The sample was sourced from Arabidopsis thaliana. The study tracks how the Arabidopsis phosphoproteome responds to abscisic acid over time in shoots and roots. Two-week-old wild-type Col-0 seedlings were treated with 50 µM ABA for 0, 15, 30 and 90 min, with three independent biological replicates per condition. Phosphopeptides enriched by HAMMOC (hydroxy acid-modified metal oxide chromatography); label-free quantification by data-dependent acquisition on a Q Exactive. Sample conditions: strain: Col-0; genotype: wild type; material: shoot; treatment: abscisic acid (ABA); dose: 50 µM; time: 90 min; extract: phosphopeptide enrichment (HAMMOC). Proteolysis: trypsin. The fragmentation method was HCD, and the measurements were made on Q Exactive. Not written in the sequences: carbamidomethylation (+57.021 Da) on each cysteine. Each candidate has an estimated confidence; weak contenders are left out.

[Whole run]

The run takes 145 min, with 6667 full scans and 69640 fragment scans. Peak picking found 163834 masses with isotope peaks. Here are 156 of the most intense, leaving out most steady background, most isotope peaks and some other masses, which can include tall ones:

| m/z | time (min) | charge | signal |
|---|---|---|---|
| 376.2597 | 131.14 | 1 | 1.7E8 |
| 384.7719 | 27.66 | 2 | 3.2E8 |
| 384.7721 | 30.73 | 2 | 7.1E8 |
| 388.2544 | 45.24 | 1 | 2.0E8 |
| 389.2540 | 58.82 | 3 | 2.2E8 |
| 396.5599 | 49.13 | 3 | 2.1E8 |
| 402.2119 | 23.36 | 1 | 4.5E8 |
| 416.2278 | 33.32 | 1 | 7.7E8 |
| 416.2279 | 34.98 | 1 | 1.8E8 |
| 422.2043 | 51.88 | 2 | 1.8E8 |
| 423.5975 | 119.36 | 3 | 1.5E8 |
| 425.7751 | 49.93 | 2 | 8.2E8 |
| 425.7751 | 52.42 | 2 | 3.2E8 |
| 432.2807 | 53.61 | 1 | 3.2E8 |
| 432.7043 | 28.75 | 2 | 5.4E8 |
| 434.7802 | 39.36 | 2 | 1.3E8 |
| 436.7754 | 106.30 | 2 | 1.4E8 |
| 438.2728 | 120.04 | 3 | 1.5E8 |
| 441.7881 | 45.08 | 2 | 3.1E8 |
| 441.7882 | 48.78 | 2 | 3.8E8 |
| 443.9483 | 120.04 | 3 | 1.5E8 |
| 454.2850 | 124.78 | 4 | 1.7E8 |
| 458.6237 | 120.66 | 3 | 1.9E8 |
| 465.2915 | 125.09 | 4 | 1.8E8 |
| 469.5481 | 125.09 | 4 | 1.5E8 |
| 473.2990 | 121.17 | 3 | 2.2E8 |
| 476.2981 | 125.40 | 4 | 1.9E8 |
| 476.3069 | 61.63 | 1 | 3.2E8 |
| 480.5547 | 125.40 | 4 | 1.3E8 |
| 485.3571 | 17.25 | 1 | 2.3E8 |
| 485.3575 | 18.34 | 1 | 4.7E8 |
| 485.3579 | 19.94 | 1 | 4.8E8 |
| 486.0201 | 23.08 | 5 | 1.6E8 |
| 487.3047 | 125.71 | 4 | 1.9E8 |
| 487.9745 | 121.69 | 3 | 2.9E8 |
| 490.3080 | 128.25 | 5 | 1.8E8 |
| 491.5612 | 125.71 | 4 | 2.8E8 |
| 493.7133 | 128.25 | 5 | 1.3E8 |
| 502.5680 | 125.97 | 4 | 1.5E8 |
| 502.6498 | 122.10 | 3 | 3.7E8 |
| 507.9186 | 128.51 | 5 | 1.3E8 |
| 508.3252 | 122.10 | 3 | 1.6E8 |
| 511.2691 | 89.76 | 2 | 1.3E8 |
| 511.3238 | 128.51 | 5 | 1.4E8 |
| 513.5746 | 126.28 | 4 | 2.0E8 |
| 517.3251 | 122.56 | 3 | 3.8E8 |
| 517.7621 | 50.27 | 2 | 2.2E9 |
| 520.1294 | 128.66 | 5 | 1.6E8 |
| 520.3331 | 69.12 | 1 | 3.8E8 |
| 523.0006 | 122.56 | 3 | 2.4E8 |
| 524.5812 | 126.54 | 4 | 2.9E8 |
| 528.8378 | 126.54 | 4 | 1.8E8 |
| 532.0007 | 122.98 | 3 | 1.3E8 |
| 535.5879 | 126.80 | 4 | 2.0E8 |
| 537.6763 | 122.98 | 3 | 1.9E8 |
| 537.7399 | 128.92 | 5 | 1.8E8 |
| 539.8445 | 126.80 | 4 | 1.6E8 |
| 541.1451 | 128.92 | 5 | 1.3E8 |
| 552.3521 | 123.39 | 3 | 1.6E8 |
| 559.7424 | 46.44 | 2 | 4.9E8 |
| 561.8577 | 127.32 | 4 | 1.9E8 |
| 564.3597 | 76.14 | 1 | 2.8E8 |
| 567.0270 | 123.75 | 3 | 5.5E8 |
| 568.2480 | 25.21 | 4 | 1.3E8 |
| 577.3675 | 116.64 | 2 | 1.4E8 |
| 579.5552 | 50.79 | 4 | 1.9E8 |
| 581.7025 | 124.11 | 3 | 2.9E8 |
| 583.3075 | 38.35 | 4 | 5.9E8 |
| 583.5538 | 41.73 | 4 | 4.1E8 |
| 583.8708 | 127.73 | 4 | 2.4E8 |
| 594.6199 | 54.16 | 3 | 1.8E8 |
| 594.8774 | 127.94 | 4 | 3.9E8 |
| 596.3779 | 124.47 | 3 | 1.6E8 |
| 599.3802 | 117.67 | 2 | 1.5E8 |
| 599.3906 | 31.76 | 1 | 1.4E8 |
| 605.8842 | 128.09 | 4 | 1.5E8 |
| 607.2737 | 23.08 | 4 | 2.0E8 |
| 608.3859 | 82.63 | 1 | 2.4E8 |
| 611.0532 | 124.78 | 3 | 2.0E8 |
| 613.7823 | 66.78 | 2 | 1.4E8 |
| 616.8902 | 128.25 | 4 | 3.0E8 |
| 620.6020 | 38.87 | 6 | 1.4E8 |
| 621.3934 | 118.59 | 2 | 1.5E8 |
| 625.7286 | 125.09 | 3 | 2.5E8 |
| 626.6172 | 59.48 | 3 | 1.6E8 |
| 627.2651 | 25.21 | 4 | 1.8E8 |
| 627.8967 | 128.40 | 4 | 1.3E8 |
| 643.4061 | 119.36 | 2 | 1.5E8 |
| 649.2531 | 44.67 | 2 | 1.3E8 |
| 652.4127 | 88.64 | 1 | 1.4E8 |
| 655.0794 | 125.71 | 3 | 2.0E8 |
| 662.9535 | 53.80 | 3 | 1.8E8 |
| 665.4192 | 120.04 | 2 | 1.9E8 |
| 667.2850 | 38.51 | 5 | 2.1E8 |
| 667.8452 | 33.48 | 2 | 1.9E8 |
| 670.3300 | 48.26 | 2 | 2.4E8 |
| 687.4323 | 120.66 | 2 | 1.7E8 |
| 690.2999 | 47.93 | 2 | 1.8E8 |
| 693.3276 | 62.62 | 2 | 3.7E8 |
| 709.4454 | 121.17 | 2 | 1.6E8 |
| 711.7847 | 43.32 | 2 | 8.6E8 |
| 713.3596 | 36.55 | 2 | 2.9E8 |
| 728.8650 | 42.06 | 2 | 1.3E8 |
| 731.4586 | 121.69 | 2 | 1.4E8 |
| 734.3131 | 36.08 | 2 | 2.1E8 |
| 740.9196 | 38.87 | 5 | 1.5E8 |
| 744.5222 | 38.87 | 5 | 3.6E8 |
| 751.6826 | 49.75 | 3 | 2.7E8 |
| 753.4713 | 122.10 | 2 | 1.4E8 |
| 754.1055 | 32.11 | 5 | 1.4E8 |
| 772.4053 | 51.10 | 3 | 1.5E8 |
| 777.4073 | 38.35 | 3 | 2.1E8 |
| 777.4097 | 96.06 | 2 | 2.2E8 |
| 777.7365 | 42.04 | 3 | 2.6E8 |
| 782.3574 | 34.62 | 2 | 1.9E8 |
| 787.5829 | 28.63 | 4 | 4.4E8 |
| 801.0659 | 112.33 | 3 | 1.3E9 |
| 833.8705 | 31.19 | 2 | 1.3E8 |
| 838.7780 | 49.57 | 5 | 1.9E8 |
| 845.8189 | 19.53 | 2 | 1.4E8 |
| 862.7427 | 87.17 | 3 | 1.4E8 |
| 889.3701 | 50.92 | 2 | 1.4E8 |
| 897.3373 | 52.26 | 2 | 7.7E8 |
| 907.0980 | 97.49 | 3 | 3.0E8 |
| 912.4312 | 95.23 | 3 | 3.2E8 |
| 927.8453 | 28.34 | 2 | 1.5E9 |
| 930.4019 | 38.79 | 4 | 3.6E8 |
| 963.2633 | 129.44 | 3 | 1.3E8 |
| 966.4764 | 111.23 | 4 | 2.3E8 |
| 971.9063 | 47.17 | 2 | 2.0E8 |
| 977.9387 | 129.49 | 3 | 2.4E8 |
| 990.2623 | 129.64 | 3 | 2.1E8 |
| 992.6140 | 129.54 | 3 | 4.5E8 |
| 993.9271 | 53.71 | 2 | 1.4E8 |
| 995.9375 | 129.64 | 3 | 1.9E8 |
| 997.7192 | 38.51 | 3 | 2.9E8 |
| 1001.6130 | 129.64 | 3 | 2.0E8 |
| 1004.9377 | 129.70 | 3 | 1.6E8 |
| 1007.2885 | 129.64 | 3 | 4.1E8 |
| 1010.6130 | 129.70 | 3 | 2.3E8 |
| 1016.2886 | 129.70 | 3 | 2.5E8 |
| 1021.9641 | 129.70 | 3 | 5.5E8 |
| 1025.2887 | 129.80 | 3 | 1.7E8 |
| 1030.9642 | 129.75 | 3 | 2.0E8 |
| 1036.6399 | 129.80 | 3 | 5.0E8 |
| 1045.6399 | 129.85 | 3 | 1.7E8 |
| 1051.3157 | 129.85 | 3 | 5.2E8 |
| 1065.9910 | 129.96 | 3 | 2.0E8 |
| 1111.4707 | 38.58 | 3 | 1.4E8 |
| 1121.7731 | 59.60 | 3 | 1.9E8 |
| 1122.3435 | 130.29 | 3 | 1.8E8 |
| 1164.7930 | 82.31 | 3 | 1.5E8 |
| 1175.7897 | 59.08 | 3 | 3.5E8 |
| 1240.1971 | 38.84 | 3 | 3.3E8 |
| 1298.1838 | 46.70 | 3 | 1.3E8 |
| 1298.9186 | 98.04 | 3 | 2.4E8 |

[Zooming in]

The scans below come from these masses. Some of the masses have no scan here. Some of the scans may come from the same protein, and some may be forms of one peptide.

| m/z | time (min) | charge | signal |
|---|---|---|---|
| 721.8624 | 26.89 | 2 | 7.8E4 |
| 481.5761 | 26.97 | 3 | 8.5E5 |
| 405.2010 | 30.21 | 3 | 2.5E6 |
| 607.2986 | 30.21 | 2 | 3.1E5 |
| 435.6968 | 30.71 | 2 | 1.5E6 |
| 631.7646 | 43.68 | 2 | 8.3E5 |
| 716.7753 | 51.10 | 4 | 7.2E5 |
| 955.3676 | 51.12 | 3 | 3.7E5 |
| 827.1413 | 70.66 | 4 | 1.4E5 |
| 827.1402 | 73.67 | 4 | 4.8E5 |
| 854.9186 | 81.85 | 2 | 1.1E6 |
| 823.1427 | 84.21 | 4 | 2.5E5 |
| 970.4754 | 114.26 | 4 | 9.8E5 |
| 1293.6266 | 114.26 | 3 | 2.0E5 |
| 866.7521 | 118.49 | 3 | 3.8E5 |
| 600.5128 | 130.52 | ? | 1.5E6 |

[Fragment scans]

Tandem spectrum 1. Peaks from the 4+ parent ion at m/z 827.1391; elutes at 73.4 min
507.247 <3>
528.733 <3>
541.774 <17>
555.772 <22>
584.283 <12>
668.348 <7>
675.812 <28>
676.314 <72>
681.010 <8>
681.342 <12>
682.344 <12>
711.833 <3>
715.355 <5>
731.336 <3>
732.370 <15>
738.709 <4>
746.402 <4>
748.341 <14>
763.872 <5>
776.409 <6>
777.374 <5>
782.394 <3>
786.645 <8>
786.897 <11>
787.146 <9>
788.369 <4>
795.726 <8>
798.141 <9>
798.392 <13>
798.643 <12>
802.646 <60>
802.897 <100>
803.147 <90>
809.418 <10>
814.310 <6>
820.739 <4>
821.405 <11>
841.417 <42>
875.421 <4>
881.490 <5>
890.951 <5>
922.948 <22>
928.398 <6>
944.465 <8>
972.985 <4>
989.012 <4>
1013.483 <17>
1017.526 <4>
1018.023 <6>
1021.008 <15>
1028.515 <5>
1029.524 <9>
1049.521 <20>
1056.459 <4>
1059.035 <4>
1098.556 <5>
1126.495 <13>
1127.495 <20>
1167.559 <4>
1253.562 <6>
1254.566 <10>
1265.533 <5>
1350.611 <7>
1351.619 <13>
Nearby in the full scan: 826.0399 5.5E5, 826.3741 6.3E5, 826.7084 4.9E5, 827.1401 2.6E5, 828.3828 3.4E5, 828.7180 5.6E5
First choice: RGM[+15.9949]VSSGGPVS[+79.9663]PGPVYPGGRPGAGGLM[+15.9949]PGMPGTR
Confidence: low, 55%
Next best: another sequence or form - low, 45%
From: Eukaryotic translation initiation factor isoform 4G-1 (EIF(ISO)4G1, Q93ZT6), if the peptide is right
Annotation: b11-H3PO4²⁺ = 507.247, b12-H3PO4²⁺ = 555.772, b13-H3PO4²⁺ = 584.283, y21³⁺ = 681.010, y21³⁺ M+1 = 681.342, b15-H3PO4²⁺ = 682.344, y7 = 715.355, b15²⁺ = 731.336, y23³⁺ = 732.370, b8 = 748.341, b16-H3PO4²⁺ = 763.872, y8-CH4SO = 798.392, precursor-H3PO4⁴⁺ = 802.646, precursor-H3PO4⁴⁺ M+1 = 802.897, precursor-H3PO4⁴⁺ M+2 = 803.147, y18-CH4SO²⁺ = 809.418, y18²⁺ = 841.417, y19-CH4SO²⁺ = 890.951, y19²⁺ = 922.948, b10 = 944.465, y21-CH4SO²⁺ = 989.012, b11-H3PO4 = 1013.483, y22-CH4SO²⁺ = 1017.526, y22-CH4SO²⁺ M+1 = 1018.023, y21²⁺ = 1021.008, y22²⁺ = 1049.521, b13-H3PO4 = 1167.559, b13 = 1265.533

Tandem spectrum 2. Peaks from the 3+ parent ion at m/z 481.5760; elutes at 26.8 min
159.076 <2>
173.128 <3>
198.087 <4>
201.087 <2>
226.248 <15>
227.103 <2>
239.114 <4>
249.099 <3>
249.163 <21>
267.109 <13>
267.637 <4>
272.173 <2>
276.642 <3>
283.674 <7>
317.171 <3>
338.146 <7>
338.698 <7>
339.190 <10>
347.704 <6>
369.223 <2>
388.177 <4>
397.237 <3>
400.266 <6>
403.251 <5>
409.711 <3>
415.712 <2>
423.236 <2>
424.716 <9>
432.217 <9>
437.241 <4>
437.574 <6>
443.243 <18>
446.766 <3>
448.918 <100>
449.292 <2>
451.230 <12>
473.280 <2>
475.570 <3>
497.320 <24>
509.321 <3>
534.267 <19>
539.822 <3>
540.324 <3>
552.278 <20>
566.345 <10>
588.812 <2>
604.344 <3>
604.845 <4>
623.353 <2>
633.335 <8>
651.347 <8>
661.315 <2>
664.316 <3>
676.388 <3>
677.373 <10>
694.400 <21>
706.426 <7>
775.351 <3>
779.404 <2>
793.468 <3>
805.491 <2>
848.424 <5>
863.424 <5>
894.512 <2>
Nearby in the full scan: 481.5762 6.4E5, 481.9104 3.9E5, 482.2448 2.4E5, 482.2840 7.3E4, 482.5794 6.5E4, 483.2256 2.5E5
First choice: HEAITVQS[+79.9663]PPRK
Confidence: high, 99%
Next best: none
From: Cyclin-dependent kinase D-3 (CDKD-3, Q9LMT0)
Annotation: EA internal = 201.087, a2 = 239.114, b2-H2O = 249.099, y4²⁺ = 249.163, b2 = 267.109, b5-H2O²⁺ = 267.637, b5²⁺ = 276.642, y5-H3PO4²⁺ = 283.674, b6-H2O²⁺ = 317.171, b3 = 338.146, y6-H3PO4²⁺ = 347.704, y6-NH3²⁺ = 388.177, y7-H3PO4²⁺ = 397.237, y3 = 400.266, a4 = 423.236, b8-H3PO4²⁺ = 424.716, precursor-H3PO4³⁺ = 448.918, b4 = 451.230, precursor-H2O³⁺ = 475.570, y4 = 497.320, b5-H2O = 534.267, y10-H3PO4²⁺ = 539.822, y10-H3PO4²⁺ M+1 = 540.324, b5 = 552.278, y5-H3PO4 = 566.345, y10²⁺ = 588.812, y11-H3PO4²⁺ = 604.344, y11-H3PO4²⁺ M+1 = 604.845, a6 = 623.353, b6-H2O = 633.335, b6 = 651.347, y5 = 664.316, y6-H3PO4 = 694.400, y6-NH3 = 775.351, b7 = 779.404, y7-H3PO4 = 793.468, b8-H3PO4 = 848.424, y8-H3PO4 = 894.512

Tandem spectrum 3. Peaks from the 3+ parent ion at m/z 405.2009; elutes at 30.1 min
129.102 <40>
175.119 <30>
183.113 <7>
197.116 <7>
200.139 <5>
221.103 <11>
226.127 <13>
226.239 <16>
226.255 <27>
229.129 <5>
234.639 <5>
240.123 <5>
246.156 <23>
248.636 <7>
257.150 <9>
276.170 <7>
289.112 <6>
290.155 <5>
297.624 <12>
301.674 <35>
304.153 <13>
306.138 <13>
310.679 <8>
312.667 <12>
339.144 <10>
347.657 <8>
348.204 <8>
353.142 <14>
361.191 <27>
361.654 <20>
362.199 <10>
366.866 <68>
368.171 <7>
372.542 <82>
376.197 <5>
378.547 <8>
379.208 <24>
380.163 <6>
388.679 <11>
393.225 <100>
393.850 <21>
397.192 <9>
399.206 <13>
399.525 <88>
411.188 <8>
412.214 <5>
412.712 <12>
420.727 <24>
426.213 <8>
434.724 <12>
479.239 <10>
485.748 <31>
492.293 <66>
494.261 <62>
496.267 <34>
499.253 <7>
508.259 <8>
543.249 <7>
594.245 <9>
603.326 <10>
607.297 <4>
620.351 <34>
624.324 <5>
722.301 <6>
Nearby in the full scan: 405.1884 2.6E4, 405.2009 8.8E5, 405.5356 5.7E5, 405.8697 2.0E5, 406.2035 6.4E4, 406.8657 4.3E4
First choice: KFT[+79.9663]HQVFAR
Confidence: high, 99%
Next best: none
From: Cyclin-dependent kinase D-3 (CDKD-3, Q9LMT0) (or a close relative)
Annotation: y1 = 175.119, y3²⁺ = 197.116, y2-NH3 = 229.129, y2 = 246.156, b4-H3PO4²⁺ = 248.636, b2 = 276.170, b4-NH3²⁺ = 289.112, b4²⁺ = 297.624, y5²⁺ = 310.679, b5-H3PO4²⁺ = 312.667, b5-NH3²⁺ = 353.142, b5²⁺ = 361.654, b6-H3PO4²⁺ = 362.199, precursor-H3PO4³⁺ = 372.542, y3-NH3 = 376.197, y6²⁺ = 379.208, y3 = 393.225, precursor-NH3³⁺ = 399.525, b6²⁺ = 411.188, y7-H3PO4²⁺ = 420.727, y4 = 492.293, y8-H3PO4²⁺ = 494.261, b4-H3PO4 = 496.267, y8²⁺ = 543.249, b4 = 594.245, y5-NH3 = 603.326, precursor²⁺ = 607.297, y5 = 620.351, b5-H3PO4 = 624.324, b5 = 722.301

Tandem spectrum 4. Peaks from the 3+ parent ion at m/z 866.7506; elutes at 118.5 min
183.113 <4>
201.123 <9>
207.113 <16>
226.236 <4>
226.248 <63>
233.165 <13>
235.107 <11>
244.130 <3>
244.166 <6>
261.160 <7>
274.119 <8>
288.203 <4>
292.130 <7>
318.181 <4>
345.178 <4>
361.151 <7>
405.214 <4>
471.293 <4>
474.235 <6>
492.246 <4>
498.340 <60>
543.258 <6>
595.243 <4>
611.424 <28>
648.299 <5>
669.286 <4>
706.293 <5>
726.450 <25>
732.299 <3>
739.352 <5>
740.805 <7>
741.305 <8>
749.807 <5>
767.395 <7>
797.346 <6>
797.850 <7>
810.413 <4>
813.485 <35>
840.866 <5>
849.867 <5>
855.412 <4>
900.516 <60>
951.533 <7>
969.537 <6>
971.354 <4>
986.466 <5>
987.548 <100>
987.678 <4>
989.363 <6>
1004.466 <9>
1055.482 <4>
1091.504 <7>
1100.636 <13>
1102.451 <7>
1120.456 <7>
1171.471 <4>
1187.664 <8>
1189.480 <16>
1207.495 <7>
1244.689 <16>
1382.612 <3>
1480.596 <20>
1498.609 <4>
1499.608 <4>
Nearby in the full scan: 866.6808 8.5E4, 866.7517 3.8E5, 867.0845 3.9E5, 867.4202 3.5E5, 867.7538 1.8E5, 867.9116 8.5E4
First choice: LFGSSSS[+79.9663]SSSLSFGSLSSSDLPLLR
Confidence: very low, 35%
Next best: LFGSSSSS[+79.9663]SSLSFGSLSSSDLPLLR - very low, 20%; LFGSSS[+79.9663]SSSSLSFGSLSSSDLPLLR - very low, 20%; LFGSSSSSS[+79.9663]SLSFGSLSSSDLPLLR - very low, 15%
The peaks do not settle the modification site.
From: Eukaryotic translation initiation factor isoform 4G-1 (EIF(ISO)4G1, Q93ZT6)
Annotation, taking the likeliest candidate: SL-H2O internal = 183.113, SL internal = 201.123, SF-CO internal = 207.113, a2 = 233.165, SF internal = 235.107, b2 = 261.160, FGS-H2O internal = 274.119, y2 = 288.203, FGS internal = 292.130, b3 = 318.181, GSLS internal = 345.178, b4 = 405.214, b5-H2O = 474.235, b5 = 492.246, y4 = 498.340, y5 = 611.424, b7-H3PO4 = 648.299, y6 = 726.450, y7 = 813.485, y8 = 900.516, y9-H2O = 969.537, y9 = 987.548, b10-H2O = 989.363, y10 = 1100.636, b11-H2O = 1102.451, b11 = 1120.456, y11 = 1187.664, b12-H2O = 1189.480, b12 = 1207.495, y12 = 1244.689, b15-H2O = 1480.596, b15 = 1498.609, b15 M+1 = 1499.608

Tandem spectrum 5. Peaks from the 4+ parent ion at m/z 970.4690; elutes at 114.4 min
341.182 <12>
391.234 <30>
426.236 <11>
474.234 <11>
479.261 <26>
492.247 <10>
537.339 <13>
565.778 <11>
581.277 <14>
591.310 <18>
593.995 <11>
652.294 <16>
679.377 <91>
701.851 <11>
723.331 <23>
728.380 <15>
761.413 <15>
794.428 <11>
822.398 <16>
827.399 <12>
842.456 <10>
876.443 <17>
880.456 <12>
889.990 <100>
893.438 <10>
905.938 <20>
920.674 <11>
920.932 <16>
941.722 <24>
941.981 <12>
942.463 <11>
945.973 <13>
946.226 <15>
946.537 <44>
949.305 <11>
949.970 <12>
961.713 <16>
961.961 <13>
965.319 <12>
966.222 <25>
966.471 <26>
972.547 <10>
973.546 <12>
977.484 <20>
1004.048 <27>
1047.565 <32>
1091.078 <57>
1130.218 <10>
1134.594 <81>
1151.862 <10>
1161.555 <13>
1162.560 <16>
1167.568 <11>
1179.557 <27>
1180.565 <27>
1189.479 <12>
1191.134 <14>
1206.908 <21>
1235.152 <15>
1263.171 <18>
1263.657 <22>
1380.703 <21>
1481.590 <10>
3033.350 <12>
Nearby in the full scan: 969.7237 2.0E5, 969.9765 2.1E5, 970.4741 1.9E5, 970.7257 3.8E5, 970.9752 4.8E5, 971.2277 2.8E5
First choice: LFGSSSSS[+79.9663]SSLSFGSLSSSDLPLLRPHGGAPASSFPFK
Confidence: very low, 20%
Next best: LFGSSSSSSS[+79.9663]LSFGSLSSSDLPLLRPHGGAPASSFPFK - very low, 20%; LFGSSSSSS[+79.9663]SLSFGSLSSSDLPLLRPHGGAPASSFPFK - very low, 15%; LFGSSSS[+79.9663]SSSLSFGSLSSSDLPLLRPHGGAPASSFPFK - very low, 10%; another sequence or form - very low, 35%
The peaks do not settle the modification site.
From: Eukaryotic translation initiation factor isoform 4G-1 (EIF(ISO)4G1, Q93ZT6), if the peptide is right
Annotation, taking the likeliest candidate: y3 = 391.234, b5-H2O = 474.234, b5 = 492.247, y14²⁺ = 728.380, y23³⁺ = 794.428, y8 = 880.456, y17²⁺ = 889.990, precursor-H3PO4⁴⁺ = 945.973, precursor-H3PO4⁴⁺ M+1 = 946.226, y18²⁺ = 946.537, precursor-NH3⁴⁺ = 966.222, precursor-NH3⁴⁺ M+1 = 966.471, y19²⁺ = 1004.048, y20²⁺ = 1047.565, y21²⁺ = 1091.078, y22²⁺ = 1134.594, b12-H2O = 1189.479, y23²⁺ = 1191.134, y36³⁺ = 1206.908, y25²⁺ = 1263.171

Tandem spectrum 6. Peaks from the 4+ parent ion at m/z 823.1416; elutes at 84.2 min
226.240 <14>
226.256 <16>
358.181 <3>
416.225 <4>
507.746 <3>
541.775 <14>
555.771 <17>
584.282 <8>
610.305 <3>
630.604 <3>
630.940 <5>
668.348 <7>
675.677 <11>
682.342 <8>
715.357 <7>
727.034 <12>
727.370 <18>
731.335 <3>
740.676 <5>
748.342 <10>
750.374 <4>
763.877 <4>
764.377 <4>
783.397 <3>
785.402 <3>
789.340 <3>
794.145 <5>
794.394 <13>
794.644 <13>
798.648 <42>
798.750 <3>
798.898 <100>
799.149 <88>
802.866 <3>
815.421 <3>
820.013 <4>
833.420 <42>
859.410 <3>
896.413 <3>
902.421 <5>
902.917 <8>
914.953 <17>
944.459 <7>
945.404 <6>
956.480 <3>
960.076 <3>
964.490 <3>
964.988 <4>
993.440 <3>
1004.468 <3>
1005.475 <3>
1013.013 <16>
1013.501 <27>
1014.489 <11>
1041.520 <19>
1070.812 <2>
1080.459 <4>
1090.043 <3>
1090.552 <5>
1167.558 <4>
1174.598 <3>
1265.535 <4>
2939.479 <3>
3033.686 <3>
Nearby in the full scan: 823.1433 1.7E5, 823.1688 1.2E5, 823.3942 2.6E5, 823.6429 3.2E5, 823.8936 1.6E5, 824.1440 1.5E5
First choice: RGM[+15.9949]VSSGGPVS[+79.9663]PGPVYPGGRPGAGGLMPGMPGTR
Confidence: fairly high, 90%
Next best: none
From: Eukaryotic translation initiation factor isoform 4G-1 (EIF(ISO)4G1, Q93ZT6)
Annotation: y7²⁺ = 358.181, b12-H3PO4²⁺ = 555.771, b13-H3PO4²⁺ = 584.282, y19³⁺ = 610.305, y21³⁺ = 675.677, b15-H3PO4²⁺ = 682.342, y7 = 715.357, y23³⁺ = 727.034, y23³⁺ M+1 = 727.370, b15²⁺ = 731.335, b8 = 748.342, b16-H3PO4²⁺ = 763.877, b16-H3PO4²⁺ M+1 = 764.377, precursor-H3PO4⁴⁺ = 798.648, precursor-H3PO4⁴⁺ M+1 = 798.898, precursor-H3PO4⁴⁺ M+2 = 799.149, y18²⁺ = 833.420, y19²⁺ = 914.953, b10 = 944.459, y20²⁺ = 964.490, y20²⁺ M+1 = 964.988, b32³⁺ = 1005.475, y21²⁺ = 1013.013, y22²⁺ = 1041.520, y23²⁺ = 1090.043, y23²⁺ M+1 = 1090.552, b13-H3PO4 = 1167.558, b13 = 1265.535

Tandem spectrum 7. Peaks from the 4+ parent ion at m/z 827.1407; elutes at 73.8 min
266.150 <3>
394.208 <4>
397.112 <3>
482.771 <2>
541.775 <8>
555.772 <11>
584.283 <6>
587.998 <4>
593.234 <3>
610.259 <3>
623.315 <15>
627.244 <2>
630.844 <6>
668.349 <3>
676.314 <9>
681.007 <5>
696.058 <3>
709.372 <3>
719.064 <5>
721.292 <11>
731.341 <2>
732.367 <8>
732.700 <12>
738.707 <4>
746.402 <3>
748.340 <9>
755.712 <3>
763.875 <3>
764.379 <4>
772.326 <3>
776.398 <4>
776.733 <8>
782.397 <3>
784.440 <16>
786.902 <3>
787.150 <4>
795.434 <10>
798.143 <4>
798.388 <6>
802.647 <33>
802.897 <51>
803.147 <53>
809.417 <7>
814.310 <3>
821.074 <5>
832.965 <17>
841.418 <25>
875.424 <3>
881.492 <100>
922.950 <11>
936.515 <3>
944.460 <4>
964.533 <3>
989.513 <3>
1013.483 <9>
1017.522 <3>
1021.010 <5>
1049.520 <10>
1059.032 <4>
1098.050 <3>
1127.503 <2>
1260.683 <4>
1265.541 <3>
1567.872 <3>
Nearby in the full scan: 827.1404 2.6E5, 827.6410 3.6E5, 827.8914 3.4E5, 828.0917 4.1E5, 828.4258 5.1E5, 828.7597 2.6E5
First choice: RGM[+15.9949]VSSGGPVS[+79.9663]PGPVYPGGRPGAGGLMPGM[+15.9949]PGTR
Confidence: low, 50%
Next best: RGM[+15.9949]VSSGGPVS[+79.9663]PGPVYPGGRPGAGGLM[+15.9949]PGMPGTR - low, 40%
The peaks do not settle the modification site.
From: Eukaryotic translation initiation factor isoform 4G-1 (EIF(ISO)4G1, Q93ZT6)
Annotation, taking the likeliest candidate: b12-H3PO4²⁺ = 555.772, b13-H3PO4²⁺ = 584.283, y21³⁺ = 681.007, y23³⁺ = 732.367, y23³⁺ M+1 = 732.700, b8 = 748.340, b16-H3PO4²⁺ = 763.875, y16²⁺ = 764.379, y8-CH4SO = 798.388, precursor-H3PO4⁴⁺ = 802.647, precursor-H3PO4⁴⁺ M+1 = 802.897, precursor-H3PO4⁴⁺ M+2 = 803.147, y18-CH4SO²⁺ = 809.417, y18²⁺ = 841.418, y19²⁺ = 922.950, b10 = 944.460, b11-H3PO4 = 1013.483, y22-CH4SO²⁺ = 1017.522, y21²⁺ = 1021.010, y22²⁺ = 1049.520, y23²⁺ = 1098.050, b13 = 1265.541

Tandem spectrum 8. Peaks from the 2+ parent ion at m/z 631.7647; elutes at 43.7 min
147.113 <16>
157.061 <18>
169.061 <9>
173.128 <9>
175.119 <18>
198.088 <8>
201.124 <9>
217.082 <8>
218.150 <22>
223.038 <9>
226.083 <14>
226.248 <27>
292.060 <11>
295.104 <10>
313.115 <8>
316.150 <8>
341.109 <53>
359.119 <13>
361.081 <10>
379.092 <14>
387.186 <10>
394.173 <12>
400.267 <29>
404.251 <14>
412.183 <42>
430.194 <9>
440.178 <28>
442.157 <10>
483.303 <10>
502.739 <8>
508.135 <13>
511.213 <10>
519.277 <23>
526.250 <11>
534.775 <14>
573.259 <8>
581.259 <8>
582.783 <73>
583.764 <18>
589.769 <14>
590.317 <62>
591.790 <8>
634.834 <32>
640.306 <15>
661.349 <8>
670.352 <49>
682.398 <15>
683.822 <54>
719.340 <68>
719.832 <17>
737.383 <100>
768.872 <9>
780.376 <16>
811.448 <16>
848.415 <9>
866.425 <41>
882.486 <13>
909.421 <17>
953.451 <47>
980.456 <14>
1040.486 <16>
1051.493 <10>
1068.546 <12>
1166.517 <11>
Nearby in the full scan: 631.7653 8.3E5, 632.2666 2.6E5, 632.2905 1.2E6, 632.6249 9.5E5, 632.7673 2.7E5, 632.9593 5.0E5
First choice: unidentified

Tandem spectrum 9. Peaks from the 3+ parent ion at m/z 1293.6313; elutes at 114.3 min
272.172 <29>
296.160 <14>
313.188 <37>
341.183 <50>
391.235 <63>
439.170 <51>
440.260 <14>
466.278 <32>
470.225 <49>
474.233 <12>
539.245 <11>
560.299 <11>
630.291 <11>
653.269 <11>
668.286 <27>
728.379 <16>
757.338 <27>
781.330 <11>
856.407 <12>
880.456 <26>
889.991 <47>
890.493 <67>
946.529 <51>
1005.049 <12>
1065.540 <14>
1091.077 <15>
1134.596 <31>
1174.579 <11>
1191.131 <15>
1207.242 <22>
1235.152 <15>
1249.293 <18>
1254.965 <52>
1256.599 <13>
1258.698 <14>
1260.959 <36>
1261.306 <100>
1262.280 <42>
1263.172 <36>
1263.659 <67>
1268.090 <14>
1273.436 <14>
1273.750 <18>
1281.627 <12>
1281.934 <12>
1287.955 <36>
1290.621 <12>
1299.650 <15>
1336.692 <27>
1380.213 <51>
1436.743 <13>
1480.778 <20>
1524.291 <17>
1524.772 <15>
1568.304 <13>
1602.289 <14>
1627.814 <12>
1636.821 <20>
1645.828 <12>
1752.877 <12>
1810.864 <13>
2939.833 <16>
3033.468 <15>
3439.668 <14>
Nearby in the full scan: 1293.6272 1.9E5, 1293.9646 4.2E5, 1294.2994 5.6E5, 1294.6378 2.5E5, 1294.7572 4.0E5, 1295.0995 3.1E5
First choice: LFGS[+79.9663]SSSSSSLSFGSLSSSDLPLLRPHGGAPASSFPFK
Confidence: very low, 15%
Next best: LFGSS[+79.9663]SSSSSLSFGSLSSSDLPLLRPHGGAPASSFPFK - very low, 15%; LFGSSSSS[+79.9663]SSLSFGSLSSSDLPLLRPHGGAPASSFPFK - very low, 15%; LFGSSSS[+79.9663]SSSLSFGSLSSSDLPLLRPHGGAPASSFPFK - very low, 15%; another sequence or form - low, 40%
The peaks do not settle the modification site.
From: Eukaryotic translation initiation factor isoform 4G-1 (EIF(ISO)4G1, Q93ZT6), if the peptide is right
Annotation, taking the likeliest candidate: y3 = 391.235, b5-H3PO4 = 474.233, y14²⁺ = 728.379, y8 = 880.456, y17²⁺ = 889.991, y17²⁺ M+1 = 890.493, y18²⁺ = 946.529, y11 = 1065.540, y21²⁺ = 1091.077, y22²⁺ = 1134.596, y23²⁺ = 1191.131, precursor-H3PO4³⁺ = 1260.959, y25²⁺ = 1263.172, y13-H2O = 1281.627, precursor-NH3³⁺ = 1287.955, b25²⁺ = 1290.621, y13 = 1299.650, y26²⁺ = 1336.692, y27²⁺ = 1380.213, y28²⁺ = 1436.743, y32-NH3²⁺ = 1602.289, y33-NH3²⁺ = 1645.828

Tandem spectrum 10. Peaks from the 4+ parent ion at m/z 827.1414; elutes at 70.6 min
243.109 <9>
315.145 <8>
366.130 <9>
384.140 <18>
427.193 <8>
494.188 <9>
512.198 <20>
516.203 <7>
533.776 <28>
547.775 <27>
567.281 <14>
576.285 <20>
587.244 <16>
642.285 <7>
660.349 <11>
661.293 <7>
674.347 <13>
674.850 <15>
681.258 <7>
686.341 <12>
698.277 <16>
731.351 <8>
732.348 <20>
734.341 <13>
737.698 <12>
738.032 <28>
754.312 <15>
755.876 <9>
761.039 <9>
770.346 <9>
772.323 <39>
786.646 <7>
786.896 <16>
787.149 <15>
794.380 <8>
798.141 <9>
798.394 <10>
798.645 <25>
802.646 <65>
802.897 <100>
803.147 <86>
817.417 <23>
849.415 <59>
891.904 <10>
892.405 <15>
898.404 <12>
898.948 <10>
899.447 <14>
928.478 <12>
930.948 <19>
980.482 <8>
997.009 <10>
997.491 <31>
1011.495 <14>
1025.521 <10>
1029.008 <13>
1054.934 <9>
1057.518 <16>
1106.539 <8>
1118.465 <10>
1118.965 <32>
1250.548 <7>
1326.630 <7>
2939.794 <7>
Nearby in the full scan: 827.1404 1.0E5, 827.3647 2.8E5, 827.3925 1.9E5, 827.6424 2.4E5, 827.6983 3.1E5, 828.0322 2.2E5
First choice: RGMVSSGGPVS[+79.9663]PGPVYPGGRPGAGGLM[+15.9949]PGM[+15.9949]PGTR
Confidence: fairly high, 90%
Next best: none
From: Eukaryotic translation initiation factor isoform 4G-1 (EIF(ISO)4G1, Q93ZT6)
Annotation: GAGG internal = 243.109, b12-H3PO4²⁺ = 547.775, b13-H3PO4²⁺ = 576.285, b15-H3PO4²⁺ = 674.347, b15-H3PO4²⁺ M+1 = 674.850, y21³⁺ = 686.341, y7 = 731.351, b8 = 732.348, y23³⁺ = 737.698, y23³⁺ M+1 = 738.032, b16-H3PO4²⁺ = 755.876, precursor-H3PO4⁴⁺ = 802.646, precursor-H3PO4⁴⁺ M+1 = 802.897, precursor-H3PO4⁴⁺ M+2 = 803.147, y18-CH4SO²⁺ = 817.417, y18²⁺ = 849.415, y19-CH4SO²⁺ = 898.948, y19-CH4SO²⁺ M+1 = 899.447, y19²⁺ = 930.948, y20²⁺ = 980.482, y21-CH4SO²⁺ = 997.009, b11-H3PO4 = 997.491, y22-CH4SO²⁺ = 1025.521, y21²⁺ = 1029.008, y22²⁺ = 1057.518

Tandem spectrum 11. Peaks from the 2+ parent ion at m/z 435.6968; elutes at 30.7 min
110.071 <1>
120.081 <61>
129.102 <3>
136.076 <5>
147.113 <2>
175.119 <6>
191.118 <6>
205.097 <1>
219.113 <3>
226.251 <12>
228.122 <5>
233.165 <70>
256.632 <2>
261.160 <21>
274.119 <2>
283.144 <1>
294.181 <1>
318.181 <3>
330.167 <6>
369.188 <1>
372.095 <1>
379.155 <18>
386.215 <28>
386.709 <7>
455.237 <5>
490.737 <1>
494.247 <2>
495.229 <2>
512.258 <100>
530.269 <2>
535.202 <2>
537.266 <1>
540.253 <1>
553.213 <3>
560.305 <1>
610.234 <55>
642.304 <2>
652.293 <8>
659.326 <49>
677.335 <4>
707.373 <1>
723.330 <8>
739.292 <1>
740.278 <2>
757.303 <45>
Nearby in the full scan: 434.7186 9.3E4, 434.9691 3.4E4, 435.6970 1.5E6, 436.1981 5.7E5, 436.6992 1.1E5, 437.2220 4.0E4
First choice: IFGS[+79.9663]PNR
Confidence: fairly high, 90%
Next best: LFGS[+79.9663]PNR - very low, 5%
These differ only by I and L, which have the same mass.
From: Cyclin-dependent kinase D-3 (CDKD-3, Q9LMT0) (or a close relative)
Annotation, taking the likeliest candidate: immonium F = 120.081, y1 = 175.119, FG internal = 205.097, y4-H3PO4²⁺ = 228.122, a2 = 233.165, y5-H3PO4²⁺ = 256.632, b2 = 261.160, b3 = 318.181, y6-H3PO4²⁺ = 330.167, y3-NH3 = 369.188, FGS[+79.9663] internal = 372.095, y6²⁺ = 379.155, y3 = 386.215, precursor-H3PO4²⁺ = 386.709, y4-H3PO4 = 455.237, y5-H3PO4 = 512.258, y4-H2O = 535.202, y4 = 553.213, y5 = 610.234, y6-H3PO4 = 659.326, y6-H2O = 739.292, y6-NH3 = 740.278, y6 = 757.303

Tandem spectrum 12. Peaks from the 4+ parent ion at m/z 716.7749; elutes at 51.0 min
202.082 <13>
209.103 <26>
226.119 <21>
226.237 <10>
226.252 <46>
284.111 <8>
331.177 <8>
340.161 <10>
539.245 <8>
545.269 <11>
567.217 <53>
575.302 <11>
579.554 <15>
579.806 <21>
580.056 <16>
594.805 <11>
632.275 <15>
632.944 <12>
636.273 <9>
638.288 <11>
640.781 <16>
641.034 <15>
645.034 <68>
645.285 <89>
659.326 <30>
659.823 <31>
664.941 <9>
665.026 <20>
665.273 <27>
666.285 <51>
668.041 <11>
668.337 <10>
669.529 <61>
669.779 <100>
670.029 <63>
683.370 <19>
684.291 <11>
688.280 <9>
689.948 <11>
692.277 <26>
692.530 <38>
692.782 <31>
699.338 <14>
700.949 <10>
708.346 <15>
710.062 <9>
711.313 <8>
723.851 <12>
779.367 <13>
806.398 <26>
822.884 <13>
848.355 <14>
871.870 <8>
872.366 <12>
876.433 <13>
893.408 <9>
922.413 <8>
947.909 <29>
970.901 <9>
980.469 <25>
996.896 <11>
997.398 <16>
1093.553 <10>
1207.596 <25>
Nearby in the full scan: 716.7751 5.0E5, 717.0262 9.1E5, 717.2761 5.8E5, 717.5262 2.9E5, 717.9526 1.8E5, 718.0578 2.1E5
First choice: AHNEDVCS[+79.9663]ES[+79.9663]EEEVIKDEEYHR
Confidence: fairly high, 90%
Next best: none
From: Tetratricopeptide repeat (TPR)-containing protein (At1g17680, Q8GUP0)
Annotation: b2 = 209.103, b5²⁺ = 284.111, y8²⁺ = 545.269, b5 = 567.217, y9²⁺ = 594.805, a6 = 638.288, y10²⁺ = 659.326, y10²⁺ M+1 = 659.823, b6 = 666.285, precursor-H3PO4⁴⁺ = 692.277, precursor-H3PO4⁴⁺ M+1 = 692.530, precursor-H3PO4⁴⁺ M+2 = 692.782, y11²⁺ = 723.851, y12-H2O²⁺ = 779.367, y13-H3PO4²⁺ = 822.884, y6 = 848.355, y13²⁺ = 871.870, y13²⁺ M+1 = 872.366, y15-H3PO4²⁺ = 970.901

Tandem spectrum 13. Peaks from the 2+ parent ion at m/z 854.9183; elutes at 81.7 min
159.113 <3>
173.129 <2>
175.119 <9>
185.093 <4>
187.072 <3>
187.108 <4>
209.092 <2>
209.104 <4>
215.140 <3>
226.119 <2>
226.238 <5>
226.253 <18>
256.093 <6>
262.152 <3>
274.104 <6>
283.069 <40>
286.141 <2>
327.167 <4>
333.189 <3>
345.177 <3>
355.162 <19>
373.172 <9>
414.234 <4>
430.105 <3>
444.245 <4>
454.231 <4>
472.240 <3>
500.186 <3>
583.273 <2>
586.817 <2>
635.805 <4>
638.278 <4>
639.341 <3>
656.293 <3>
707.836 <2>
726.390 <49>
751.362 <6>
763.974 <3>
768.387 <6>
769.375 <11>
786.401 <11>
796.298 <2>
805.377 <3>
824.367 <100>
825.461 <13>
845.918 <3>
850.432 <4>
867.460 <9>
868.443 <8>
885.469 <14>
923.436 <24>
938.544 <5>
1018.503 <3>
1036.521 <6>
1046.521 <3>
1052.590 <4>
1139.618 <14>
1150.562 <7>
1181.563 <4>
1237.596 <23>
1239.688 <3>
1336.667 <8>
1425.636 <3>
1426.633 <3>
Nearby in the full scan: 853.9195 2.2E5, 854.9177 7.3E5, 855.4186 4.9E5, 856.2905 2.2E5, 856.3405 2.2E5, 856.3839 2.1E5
First choice: GESVVSNLVPVQS[+79.9663]ASR
Confidence: high, 98%
Next best: none
From: Eukaryotic translation initiation factor isoform 4G-1 (EIF(ISO)4G1, Q93ZT6)
Annotation: SV-CO internal = 159.113, y1 = 175.119, b2 = 187.072, SV internal = 187.108, b3-H2O = 256.093, y2 = 262.152, b3 = 274.104, y3 = 333.189, a4 = 345.177, b4-H2O = 355.162, b4 = 373.172, VSNL internal = 414.234, a5 = 444.245, b5-H2O = 454.231, b5 = 472.240, y4 = 500.186, b7-NH3 = 656.293, y7-H3PO4 = 726.390, b8-H2O = 768.387, b8-NH3 = 769.375, b8 = 786.401, y7 = 824.367, y8-H3PO4 = 825.461, precursor-H2O²⁺ = 845.918, b9-H2O = 867.460, b9-NH3 = 868.443, b9 = 885.469, y8 = 923.436, y9-H3PO4 = 938.544, y9-H2O = 1018.503, y9 = 1036.521, y10-H3PO4 = 1052.590, y11-H3PO4 = 1139.618, y10 = 1150.562, y11 = 1237.596, y12 = 1336.667

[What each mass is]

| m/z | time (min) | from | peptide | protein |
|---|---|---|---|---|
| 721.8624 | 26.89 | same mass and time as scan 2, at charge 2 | HEAITVQS[+79.9663]PPRK | CDKD-3 |
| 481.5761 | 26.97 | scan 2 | HEAITVQS[+79.9663]PPRK | CDKD-3 |
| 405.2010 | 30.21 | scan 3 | KFT[+79.9663]HQVFAR | CDKD-3 (or a close relative) |
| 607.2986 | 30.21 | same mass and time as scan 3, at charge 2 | KFT[+79.9663]HQVFAR | CDKD-3 (or a close relative) |
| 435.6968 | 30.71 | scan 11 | IFGS[+79.9663]PNR | CDKD-3 (or a close relative) |
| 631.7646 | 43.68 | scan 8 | no label | - |
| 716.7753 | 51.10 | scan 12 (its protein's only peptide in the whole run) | AHNEDVCS[+79.9663]ES[+79.9663]EEEVIKDEEYHR | Tetratricopeptide repeat (TPR)-containing protein (Q8GUP0) (rests on one peptide) |
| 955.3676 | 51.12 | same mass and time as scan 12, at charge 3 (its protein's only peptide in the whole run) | AHNEDVCS[+79.9663]ES[+79.9663]EEEVIKDEEYHR | Tetratricopeptide repeat (TPR)-containing protein (Q8GUP0) (rests on one peptide) |
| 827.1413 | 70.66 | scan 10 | RGMVSSGGPVS[+79.9663]PGPVYPGGRPGAGGLM[+15.9949]PGM[+15.9949]PGTR | EIF(ISO)4G1 |
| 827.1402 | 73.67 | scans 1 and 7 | RGM[+15.9949]VSSGGPVS[+79.9663]PGPVYPGGRPGAGGLM[+15.9949]PGMPGTR (uncertain) | EIF(ISO)4G1, if the peptide is right |
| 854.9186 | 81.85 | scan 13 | GESVVSNLVPVQS[+79.9663]ASR | EIF(ISO)4G1 |
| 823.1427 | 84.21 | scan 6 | RGM[+15.9949]VSSGGPVS[+79.9663]PGPVYPGGRPGAGGLMPGMPGTR | EIF(ISO)4G1 |
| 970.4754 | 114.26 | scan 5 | LFGSSSSS[+79.9663]SSLSFGSLSSSDLPLLRPHGGAPASSFPFK (only a guess) | EIF(ISO)4G1, if the peptide is right |
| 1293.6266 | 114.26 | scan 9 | LFGS[+79.9663]SSSSSSLSFGSLSSSDLPLLRPHGGAPASSFPFK (only a guess) | EIF(ISO)4G1, if the peptide is right |
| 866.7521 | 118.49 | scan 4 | LFGSSSS[+79.9663]SSSLSFGSLSSSDLPLLR (site uncertain) | EIF(ISO)4G1 |
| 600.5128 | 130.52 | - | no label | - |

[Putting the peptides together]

- Scans 2, 3 and 11: 3 peptides of Cyclin-dependent kinase D-3 (CDKD-3, Q9LMT0). These scans cover residues 158-173 and 320-331 of its 391 residues. 2 of the peptides could also come from a close relative.
- Scans 4, 6, 7, 10 and 13: 3 peptides of Eukaryotic translation initiation factor isoform 4G-1 (EIF(ISO)4G1, Q93ZT6). These scans cover residues 21-45, 111-126 and 477-510 of its 780 residues. Scans 1, 5 and 9 may belong here too.